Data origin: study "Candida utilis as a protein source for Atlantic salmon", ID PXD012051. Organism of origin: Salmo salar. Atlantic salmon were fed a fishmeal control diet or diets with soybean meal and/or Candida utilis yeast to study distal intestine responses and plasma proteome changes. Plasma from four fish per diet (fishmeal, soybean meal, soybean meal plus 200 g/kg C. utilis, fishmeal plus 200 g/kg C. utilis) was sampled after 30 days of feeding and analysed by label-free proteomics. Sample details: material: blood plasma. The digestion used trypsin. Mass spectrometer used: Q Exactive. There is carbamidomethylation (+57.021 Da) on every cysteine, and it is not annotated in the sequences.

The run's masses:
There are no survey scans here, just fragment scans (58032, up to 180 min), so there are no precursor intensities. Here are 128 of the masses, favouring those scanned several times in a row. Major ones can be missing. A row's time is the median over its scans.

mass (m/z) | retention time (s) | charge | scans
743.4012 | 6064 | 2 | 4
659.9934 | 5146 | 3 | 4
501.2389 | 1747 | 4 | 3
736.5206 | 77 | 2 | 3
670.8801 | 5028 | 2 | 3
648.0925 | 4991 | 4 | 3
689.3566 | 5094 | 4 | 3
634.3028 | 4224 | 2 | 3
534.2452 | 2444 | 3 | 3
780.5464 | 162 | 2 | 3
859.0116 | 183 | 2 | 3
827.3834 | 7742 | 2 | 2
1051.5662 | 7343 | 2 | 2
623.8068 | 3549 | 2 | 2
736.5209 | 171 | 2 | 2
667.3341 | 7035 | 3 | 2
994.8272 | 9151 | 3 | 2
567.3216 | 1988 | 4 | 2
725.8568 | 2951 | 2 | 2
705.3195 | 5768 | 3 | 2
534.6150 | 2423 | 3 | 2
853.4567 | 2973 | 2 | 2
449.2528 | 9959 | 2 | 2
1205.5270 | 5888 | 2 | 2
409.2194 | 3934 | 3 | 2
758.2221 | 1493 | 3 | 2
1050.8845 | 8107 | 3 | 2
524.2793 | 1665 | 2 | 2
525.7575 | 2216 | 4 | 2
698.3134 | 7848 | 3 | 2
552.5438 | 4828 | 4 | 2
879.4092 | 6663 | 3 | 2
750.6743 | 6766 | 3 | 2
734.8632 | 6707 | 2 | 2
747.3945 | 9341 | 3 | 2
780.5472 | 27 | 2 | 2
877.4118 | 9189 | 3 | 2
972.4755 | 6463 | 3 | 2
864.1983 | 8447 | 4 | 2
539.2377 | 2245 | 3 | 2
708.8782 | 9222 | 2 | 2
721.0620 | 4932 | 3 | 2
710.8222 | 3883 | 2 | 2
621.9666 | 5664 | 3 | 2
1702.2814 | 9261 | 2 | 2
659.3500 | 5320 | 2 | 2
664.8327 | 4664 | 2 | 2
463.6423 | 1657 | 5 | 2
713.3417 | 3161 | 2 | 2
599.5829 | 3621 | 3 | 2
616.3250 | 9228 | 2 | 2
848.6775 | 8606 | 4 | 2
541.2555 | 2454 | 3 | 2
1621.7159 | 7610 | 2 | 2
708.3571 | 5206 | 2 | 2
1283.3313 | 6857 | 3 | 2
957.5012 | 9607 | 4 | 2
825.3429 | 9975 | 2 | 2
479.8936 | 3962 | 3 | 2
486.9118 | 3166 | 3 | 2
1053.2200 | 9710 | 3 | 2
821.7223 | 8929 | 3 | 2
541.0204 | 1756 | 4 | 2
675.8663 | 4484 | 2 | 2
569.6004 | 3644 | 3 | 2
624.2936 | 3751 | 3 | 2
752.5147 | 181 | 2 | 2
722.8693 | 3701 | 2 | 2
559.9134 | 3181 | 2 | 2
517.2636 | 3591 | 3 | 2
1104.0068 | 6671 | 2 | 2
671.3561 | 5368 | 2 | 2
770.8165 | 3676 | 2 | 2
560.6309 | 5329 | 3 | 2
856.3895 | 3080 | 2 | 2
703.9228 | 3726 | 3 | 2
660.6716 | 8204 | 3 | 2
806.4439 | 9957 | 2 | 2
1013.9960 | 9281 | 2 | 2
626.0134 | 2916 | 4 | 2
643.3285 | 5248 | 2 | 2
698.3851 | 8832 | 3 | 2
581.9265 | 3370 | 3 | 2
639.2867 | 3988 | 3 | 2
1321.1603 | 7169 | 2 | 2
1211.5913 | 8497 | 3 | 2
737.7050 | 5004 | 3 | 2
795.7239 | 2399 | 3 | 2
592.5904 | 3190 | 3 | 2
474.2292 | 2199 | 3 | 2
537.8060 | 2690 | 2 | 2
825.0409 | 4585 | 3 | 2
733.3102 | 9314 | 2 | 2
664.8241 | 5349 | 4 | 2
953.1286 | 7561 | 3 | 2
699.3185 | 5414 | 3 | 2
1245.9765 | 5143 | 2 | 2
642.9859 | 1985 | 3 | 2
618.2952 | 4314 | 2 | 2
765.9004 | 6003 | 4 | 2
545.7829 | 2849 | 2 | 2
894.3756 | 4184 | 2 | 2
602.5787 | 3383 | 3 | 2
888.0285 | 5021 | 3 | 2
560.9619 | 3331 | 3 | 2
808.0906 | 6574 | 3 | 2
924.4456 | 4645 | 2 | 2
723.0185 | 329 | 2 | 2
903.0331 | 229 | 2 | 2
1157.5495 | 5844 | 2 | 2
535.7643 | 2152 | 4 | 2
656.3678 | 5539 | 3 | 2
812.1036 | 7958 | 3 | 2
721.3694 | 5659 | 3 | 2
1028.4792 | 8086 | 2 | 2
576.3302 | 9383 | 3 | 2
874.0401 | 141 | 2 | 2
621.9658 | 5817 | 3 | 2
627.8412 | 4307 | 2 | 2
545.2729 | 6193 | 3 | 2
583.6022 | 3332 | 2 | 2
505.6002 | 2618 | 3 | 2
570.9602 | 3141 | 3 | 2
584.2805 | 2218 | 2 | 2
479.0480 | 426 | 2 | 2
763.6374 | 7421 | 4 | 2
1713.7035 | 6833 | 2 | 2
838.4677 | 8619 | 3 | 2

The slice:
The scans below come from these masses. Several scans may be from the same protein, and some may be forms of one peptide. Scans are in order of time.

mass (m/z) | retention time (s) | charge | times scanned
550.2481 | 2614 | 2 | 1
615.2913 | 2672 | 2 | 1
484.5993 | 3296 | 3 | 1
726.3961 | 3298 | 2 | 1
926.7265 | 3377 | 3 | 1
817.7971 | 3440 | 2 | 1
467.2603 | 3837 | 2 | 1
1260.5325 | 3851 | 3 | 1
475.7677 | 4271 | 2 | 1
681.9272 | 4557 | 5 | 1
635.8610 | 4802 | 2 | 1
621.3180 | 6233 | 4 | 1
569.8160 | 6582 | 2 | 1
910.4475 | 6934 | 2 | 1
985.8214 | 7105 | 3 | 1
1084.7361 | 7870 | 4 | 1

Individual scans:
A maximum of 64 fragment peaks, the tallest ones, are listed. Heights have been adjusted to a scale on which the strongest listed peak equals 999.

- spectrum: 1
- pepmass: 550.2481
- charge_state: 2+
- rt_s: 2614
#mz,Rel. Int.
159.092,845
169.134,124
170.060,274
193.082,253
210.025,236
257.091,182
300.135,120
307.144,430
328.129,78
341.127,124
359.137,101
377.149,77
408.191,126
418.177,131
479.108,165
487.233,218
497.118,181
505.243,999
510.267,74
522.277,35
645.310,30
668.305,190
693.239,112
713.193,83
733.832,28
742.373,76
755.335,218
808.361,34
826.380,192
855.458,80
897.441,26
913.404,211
Peak annotations:
307.144,y2
408.191,y3
505.243,y4
668.305,y5
755.335,y6
826.380,y7
913.404,y8
487.233,y4-H2O
808.361,y7-H2O
341.127,internal-PTC-H2O
359.137,internal-PTC
159.092,W immonium
Likeliest peptide: WSASYPTCK
Assignment confidence: 0.99
Competing matches: none

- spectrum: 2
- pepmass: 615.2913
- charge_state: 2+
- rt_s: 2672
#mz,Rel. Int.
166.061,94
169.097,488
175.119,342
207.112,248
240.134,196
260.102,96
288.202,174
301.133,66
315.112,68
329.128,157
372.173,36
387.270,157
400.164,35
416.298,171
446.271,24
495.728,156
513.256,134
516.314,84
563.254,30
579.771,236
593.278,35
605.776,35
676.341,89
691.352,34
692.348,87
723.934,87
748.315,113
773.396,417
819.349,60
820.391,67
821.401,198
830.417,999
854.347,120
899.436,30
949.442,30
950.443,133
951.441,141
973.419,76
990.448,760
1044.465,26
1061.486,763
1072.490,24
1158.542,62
Peak annotations:
175.119,y1
288.202,y2
387.270,y3
516.314,y4
676.341,y5
773.396,y6
830.417,y7
990.448,y8
495.728,y8 2+
1061.486,y9
1158.542,y10
579.771,y10 2+
169.097,b2
240.134,b3
400.164,b4
973.419,y8-NH3
1044.465,y9-NH3
315.112,internal-CGP
329.128,internal-PAC
Likeliest peptide: APACGPCEVLR
Assignment confidence: 0.99
Competing matches: none

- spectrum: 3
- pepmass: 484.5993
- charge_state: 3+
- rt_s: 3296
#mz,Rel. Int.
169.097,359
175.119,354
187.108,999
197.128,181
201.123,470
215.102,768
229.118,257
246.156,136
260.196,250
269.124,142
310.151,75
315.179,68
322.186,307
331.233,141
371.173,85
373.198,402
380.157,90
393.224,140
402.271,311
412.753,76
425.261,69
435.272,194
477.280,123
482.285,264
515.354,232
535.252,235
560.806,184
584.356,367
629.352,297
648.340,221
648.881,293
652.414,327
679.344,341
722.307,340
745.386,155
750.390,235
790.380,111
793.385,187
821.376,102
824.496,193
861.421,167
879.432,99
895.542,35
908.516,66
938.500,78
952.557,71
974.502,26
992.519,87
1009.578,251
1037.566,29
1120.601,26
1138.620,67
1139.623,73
Peak annotations:
260.196,y2
331.233,y3
402.271,y4
515.354,y5
652.414,y6
824.496,y8
412.753,y8 2+
895.542,y9
952.557,y10
1009.578,y11
1138.620,y12
215.102,b2
1120.601,y12-H2O
560.806,y12-H2O 2+
187.108,a2
310.151,internal-TAH
322.186,internal-AHI
393.224,internal-AHIA
1139.623,y12 iso1
Likeliest peptide: VDVEGGATAHIAALK
Assignment confidence: 0.99
Competing matches: none

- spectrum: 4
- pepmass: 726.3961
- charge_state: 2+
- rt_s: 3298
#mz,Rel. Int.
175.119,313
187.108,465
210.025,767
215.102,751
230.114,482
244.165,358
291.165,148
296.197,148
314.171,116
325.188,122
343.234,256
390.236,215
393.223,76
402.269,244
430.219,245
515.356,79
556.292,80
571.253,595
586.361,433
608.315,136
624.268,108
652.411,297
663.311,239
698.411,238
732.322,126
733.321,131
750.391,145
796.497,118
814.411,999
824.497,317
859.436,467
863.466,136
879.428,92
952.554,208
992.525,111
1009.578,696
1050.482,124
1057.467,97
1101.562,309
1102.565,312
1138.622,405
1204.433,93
The same neutral mass as scan 3, at another charge and at about the same time. Recurring here: scan 3's b2, y4, y5, y6, y8, y10, y11 and y12.
Peak annotations:
402.269,y4
515.356,y5
652.411,y6
824.497,y8
952.554,y10
1009.578,y11
1138.622,y12
215.102,b2
314.171,b3
187.108,a2
230.114,internal-GAT
393.223,internal-AHIA
Likeliest peptide: VDVEGGATAHIAALK
Assignment confidence: 0.99
Competing matches: none

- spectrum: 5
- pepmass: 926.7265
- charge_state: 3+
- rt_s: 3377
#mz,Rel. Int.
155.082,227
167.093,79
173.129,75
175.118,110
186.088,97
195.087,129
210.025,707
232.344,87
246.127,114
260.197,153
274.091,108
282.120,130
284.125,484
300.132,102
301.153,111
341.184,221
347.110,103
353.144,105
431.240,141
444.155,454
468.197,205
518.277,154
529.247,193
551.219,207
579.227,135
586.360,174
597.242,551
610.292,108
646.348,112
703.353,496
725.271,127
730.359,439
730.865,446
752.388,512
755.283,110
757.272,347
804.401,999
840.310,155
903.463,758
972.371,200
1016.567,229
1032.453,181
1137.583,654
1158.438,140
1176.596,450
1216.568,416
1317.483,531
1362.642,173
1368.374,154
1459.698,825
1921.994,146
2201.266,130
Peak annotations:
431.240,y3
518.277,y4
703.353,y6
804.401,y7
903.463,y8
1016.567,y9
1176.596,y10
1362.642,y12
1459.698,y13
730.359,y13 2+
195.087,b2
282.120,b3
468.197,b4
597.242,b5
757.272,b6
972.371,b8
579.227,b10 2+
1317.483,b11
840.310,b7-H2O
167.093,a2
155.082,internal-PG
186.088,internal-QG
284.125,internal-PGE
300.132,internal-NQG
444.155,internal-CPGE
730.865,y13 2+ iso1
Likeliest peptide: HGSWECTNQGCPGECLVTGQSHFK with an M+2 precursor
Assignment confidence: 0.98
Competing matches: none

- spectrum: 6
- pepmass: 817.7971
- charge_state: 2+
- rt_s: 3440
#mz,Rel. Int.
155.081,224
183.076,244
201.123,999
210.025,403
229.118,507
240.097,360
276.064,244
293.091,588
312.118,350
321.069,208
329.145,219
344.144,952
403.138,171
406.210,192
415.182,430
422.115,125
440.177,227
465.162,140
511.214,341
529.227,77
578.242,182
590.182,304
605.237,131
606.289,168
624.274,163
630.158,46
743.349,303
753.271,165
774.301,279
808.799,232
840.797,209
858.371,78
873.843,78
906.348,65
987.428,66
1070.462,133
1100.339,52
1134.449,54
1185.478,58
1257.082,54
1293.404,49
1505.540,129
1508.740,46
Peak annotations:
293.091,y2
229.118,b2
344.144,b3
415.182,b4
578.242,b5
276.064,y2-NH3
403.138,y3-H2O
201.123,a2
808.799,parent-H2O 2+
321.069,internal-CC
422.115,internal-CCT
Likeliest peptide: DIDAYCCTTNQCN
Assignment confidence: 0.90
Competing matches: none
Probably mixed in: EAEQALLQCCDM(ox)EDHAECVK [z=3] - y3 406.210, b5 529.227, y5 606.289, y6 743.349, y7 858.371, y9 1134.449

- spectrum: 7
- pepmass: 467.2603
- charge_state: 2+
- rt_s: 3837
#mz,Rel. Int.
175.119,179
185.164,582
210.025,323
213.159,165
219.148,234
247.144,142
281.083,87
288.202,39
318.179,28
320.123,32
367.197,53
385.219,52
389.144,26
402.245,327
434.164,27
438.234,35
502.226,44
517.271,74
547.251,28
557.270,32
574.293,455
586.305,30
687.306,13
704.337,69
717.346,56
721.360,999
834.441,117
Peak annotations:
175.119,y1
288.202,y2
402.245,y3
517.271,y4
574.293,y5
721.360,y6
834.441,y7
213.159,b2
385.219,y3-NH3
557.270,y5-NH3
704.337,y6-NH3
185.164,a2
318.179,internal-LFG
320.123,internal-FGD
434.164,internal-FGDN
Likeliest peptide: VLFGDNLR
Assignment confidence: 0.99
Competing matches: none

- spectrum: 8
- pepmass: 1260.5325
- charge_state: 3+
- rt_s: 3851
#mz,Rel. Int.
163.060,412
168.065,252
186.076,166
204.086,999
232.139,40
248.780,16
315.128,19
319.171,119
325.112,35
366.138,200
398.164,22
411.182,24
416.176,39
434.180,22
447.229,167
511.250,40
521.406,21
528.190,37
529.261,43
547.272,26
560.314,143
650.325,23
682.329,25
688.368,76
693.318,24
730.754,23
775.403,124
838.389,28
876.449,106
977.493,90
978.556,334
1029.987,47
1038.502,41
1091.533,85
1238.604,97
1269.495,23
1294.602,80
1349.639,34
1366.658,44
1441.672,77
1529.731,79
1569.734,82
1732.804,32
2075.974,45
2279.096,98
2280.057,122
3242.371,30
Peak annotations: none made
Likeliest peptide: none found

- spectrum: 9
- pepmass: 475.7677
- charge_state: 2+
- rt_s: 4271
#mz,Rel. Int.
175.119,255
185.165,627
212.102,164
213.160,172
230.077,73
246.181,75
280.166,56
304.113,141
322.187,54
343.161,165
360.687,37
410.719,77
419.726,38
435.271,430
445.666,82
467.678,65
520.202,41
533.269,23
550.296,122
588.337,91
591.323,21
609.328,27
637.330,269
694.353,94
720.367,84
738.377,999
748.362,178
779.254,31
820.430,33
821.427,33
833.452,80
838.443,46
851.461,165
Peak annotations:
175.119,y1
322.187,y2
435.271,y3
550.296,y4
637.330,y5
738.377,y6
851.461,y7
213.160,b2
533.269,y4-NH3
720.367,y6-H2O
360.687,y6-H2O 2+
833.452,y7-H2O
185.165,a2
304.113,internal-TSD
Likeliest peptide: VLTSDLFR
Assignment confidence: 0.99
Competing matches: none

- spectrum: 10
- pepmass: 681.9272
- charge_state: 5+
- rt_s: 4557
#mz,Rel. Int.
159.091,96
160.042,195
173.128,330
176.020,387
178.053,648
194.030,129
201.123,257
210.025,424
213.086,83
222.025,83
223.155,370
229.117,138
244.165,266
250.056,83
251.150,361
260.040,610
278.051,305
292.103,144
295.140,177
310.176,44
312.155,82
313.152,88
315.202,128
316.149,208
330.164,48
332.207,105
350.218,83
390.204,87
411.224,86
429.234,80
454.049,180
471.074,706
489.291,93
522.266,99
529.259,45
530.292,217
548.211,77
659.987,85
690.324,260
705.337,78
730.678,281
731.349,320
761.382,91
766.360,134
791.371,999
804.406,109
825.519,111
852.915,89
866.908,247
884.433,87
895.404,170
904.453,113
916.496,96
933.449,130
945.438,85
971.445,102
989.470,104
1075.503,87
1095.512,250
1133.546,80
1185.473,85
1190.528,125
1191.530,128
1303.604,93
Peak annotations:
244.165,y2
315.202,y3
530.292,y5
690.324,y6
791.371,y7
904.453,y8
251.150,b2
350.218,b3
522.266,b5
390.204,b7 2+
852.915,b15 2+
989.470,b17 2+
659.987,b17 3+
1095.512,b19 2+
730.678,b19 3+
332.207,b3-H2O
223.155,a2
295.140,internal-PNT-H2O
313.152,internal-PNT
159.091,W immonium
Likeliest peptide: HIVGDKEIICDSSLHWSPDPNTITCSQAPK
Assignment confidence: 0.90
Competing matches: none

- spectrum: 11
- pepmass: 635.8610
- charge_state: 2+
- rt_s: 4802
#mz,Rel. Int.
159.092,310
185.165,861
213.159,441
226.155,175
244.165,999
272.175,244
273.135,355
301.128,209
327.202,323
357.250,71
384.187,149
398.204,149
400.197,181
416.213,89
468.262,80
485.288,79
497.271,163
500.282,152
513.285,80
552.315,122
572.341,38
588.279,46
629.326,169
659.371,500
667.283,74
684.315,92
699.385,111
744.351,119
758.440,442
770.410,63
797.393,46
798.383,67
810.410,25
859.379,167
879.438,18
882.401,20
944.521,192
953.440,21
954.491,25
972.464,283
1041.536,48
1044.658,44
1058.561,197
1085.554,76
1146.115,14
Peak annotations:
244.165,y2
357.250,y3
572.341,y5
659.371,y6
758.440,y7
944.521,y8
1058.561,y9
213.159,b2
327.202,b3
513.285,b4
699.385,b6
226.155,y2-H2O
1041.536,y9-NH3
185.165,a2
485.288,a4
273.135,internal-NW-CO
301.128,internal-NW
400.197,internal-NWV
416.213,internal-SNTI
159.092,W immonium
Likeliest peptide: VLNWVSNTIPK
Assignment confidence: 0.99
Competing matches: none

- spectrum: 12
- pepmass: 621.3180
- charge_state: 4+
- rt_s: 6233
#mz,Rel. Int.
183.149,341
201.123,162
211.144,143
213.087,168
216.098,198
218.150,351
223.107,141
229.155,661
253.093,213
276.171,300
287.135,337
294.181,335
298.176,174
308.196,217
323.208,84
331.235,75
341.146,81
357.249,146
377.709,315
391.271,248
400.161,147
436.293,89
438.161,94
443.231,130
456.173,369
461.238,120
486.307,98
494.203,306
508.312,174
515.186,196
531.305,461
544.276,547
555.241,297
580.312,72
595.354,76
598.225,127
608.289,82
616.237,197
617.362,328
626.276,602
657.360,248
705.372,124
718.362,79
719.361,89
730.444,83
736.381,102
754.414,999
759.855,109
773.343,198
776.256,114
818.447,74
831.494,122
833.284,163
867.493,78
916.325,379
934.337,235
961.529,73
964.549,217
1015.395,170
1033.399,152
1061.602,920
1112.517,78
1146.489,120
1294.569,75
Peak annotations:
294.181,y2
544.276,y4
657.360,y5
754.414,y6
377.709,y6 2+
867.493,y7
964.549,y8
1061.602,y9
531.305,y9 2+
595.354,y10 2+
400.161,b3
515.186,b4
616.237,b5
833.284,b7
934.337,b8
1033.399,b9
1146.489,b10
759.855,b13 2+
276.171,y2-H2O
598.225,b5-H2O
916.325,b8-H2O
1015.395,b9-H2O
183.149,internal-PL-CO
201.123,internal-TV
211.144,internal-PL
253.093,internal-DH
298.176,internal-PIS
308.196,internal-PPL
323.208,internal-KPP
436.293,internal-KPPL
461.238,internal-PISY
486.307,internal-LFKP
508.312,internal-PLPIS
Likeliest peptide: FDHDTCGTVLFKPPLPISYFK
Assignment confidence: 0.99
Competing matches: none
Probably mixed in: EKLM(ox)AFYETISQAIKA [z=3] - y2 218.150, y3 331.235, y6 617.362, y7 730.444, y8 831.494

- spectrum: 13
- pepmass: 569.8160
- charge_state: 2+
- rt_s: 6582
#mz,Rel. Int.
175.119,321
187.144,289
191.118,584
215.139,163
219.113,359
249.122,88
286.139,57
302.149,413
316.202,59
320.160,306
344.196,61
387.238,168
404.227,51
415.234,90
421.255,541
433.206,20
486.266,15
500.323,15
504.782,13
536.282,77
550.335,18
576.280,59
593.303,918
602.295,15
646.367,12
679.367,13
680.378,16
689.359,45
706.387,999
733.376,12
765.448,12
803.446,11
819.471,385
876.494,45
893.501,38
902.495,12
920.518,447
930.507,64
Peak annotations:
175.119,y1
421.255,y3
536.282,y4
593.303,y5
706.387,y6
819.471,y7
920.518,y8
219.113,b2
320.160,b3
404.227,y3-NH3
576.280,y5-NH3
689.359,y6-NH3
302.149,b3-H2O
415.234,b4-H2O
191.118,a2
187.144,internal-TL-CO
215.139,internal-TL
249.122,internal-FT
286.139,internal-LGD
433.206,internal-LGDF
Likeliest peptide: AFTLLGDFVR
Assignment confidence: 0.99
Competing matches: none

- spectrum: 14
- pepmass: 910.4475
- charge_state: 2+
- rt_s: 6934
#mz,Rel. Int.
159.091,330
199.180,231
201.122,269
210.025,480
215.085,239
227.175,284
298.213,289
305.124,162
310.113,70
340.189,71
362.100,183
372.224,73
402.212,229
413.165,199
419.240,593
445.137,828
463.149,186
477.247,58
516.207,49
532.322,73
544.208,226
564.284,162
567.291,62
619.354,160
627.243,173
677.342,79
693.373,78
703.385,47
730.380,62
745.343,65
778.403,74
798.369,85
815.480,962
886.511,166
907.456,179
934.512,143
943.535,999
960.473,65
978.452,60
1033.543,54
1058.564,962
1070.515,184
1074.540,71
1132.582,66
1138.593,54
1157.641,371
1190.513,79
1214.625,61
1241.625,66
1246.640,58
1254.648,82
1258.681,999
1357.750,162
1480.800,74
Peak annotations:
419.240,y3
532.322,y4
619.354,y5
815.480,y7
886.511,y8
943.535,y9
1058.564,y10
1157.641,y11
1258.681,y12
1357.750,y13
362.100,b3
463.149,b4
402.212,y3-NH3
445.137,b4-H2O
544.208,b5-H2O
201.122,internal-TV
Likeliest peptide: DDMTVTVDGAPVSLPFR
Assignment confidence: 0.99
Competing matches: none

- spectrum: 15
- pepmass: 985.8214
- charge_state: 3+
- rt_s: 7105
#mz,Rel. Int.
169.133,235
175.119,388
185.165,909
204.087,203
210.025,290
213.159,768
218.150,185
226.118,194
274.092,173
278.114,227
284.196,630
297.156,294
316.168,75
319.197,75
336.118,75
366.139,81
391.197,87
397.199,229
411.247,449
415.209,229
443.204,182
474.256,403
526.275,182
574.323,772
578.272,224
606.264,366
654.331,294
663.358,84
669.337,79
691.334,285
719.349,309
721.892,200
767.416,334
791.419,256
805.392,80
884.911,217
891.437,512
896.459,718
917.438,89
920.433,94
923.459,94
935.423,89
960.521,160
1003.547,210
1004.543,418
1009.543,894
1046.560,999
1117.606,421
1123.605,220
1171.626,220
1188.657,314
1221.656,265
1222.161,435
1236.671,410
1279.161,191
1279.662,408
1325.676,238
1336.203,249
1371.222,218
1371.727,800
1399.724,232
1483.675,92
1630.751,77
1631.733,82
Peak annotations:
218.150,y2
319.197,y3
691.334,y6
891.437,y8
1004.543,y9
1117.606,y10
1188.657,y11
663.358,y12 2+
1325.676,y24 2+
443.204,b4
606.264,b5
719.349,b6
935.423,b8
1483.675,b14
1630.751,b15
1171.626,y11-NH3
923.459,y17-NH3 2+
415.209,a4
578.272,a5
278.114,internal-GGY
391.197,internal-LGGY
Likeliest peptide: FGTHYLSEGTLGGYFHALLSIDQETAK
Assignment confidence: 0.99
Competing matches: none
Probably mixed in: VIALDTSFRPVNQLYNIIELQDVHR [z=3] - y1 175.119, b2 213.159, b3 284.196, y3 411.247, y4 526.275, y5 654.331, y6 767.416, y7 896.459, y8 1009.543, y10 1236.671, y11 1399.724

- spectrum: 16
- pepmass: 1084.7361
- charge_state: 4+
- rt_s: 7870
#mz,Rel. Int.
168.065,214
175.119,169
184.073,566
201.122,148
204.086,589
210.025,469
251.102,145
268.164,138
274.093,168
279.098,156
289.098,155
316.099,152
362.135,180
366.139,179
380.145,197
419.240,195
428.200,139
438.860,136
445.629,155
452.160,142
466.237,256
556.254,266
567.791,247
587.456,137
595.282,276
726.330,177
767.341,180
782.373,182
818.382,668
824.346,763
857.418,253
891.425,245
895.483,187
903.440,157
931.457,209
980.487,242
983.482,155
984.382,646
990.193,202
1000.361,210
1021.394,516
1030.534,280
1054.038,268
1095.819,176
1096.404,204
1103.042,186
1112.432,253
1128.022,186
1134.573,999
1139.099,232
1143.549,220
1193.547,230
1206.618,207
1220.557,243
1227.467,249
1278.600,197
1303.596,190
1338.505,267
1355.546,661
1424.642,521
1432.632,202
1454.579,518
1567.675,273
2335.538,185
Peak annotations:
175.119,y1
466.237,y4
595.282,y5
767.341,y7
824.346,y8
984.382,y9
1112.432,y10
1227.467,y11
1355.546,y12
1454.579,y13
1567.675,y14
201.122,b2
857.418,b8
1220.557,b11
1424.642,b13
1338.505,y12-NH3
726.330,b7-H2O
268.164,internal-PGL
452.160,internal-CQY
556.254,internal-PGLCQ
Likeliest peptide: TVGEGHYITFDGFQYSFPGLCQYVLVQDQCGGDEGSFR with an M+2 precursor
Assignment confidence: 0.80
Competing matches: none

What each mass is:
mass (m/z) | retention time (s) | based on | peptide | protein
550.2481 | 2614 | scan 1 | WSASYPTCK | C4b-binding protein alpha chain-like isoform X1 (A0ABM3FA09)
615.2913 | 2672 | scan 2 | APACGPCEVLR | vwf
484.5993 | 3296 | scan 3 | VDVEGGATAHIAALK | CO7
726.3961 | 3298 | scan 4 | VDVEGGATAHIAALK | CO7
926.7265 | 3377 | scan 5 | HGSWECTNQGCPGECLVTGQSHFK with an M+2 precursor | vwf
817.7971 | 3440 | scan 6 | DIDAYCCTTNQCN | Phospholipase A2 inhibitor 31 kDa subunit (A0A1S3MUZ7)
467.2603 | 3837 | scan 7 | VLFGDNLR | vwf
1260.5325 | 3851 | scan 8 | unlabelled | -
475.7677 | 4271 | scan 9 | VLTSDLFR | vwf
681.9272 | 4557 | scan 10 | HIVGDKEIICDSSLHWSPDPNTITCSQAPK | CO7
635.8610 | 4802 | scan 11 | VLNWVSNTIPK | C4b-binding protein alpha chain-like isoform X1 (A0ABM3FA09)
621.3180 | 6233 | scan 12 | FDHDTCGTVLFKPPLPISYFK | Phospholipase A2 inhibitor 31 kDa subunit (A0A1S3MUZ7)
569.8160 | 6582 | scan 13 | AFTLLGDFVR | vwf
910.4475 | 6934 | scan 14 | DDMTVTVDGAPVSLPFR | vwf
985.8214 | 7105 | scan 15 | FGTHYLSEGTLGGYFHALLSIDQETAK | CO7
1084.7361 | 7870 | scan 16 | TVGEGHYITFDGFQYSFPGLCQYVLVQDQCGGDEGSFR with an M+2 precursor (uncertain) | vwf, if the peptide is right

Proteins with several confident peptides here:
- Scans 1 and 11: 2 peptides of C4b-binding protein alpha chain-like isoform X1 (LOC106612146, A0ABM3FA09). These scans cover residues 258-266 and 294-304 of its 313 residues.
- Scans 2, 5, 7, 9, 13 and 14: 6 peptides of von Willebrand factor (vwf, A0ABM3CDC4). These scans cover residues 64-73, 373-396, 491-498, 1056-1063, 2083-2099 and 2378-2388 of its 2891 residues. Scan 16 may belong here too.
- Scans 3, 4, 10 and 15: 3 peptides of Complement component C7 (CO7, B5X0R1). These scans cover residues 293-319, 372-386 and 662-691 of its 845 residues.
- Scans 6 and 12: 2 peptides of Phospholipase A2 inhibitor 31 kDa subunit (LOC106575194, A0A1S3MUZ7). These scans cover residues 40-60 and 76-88 of its 88 residues.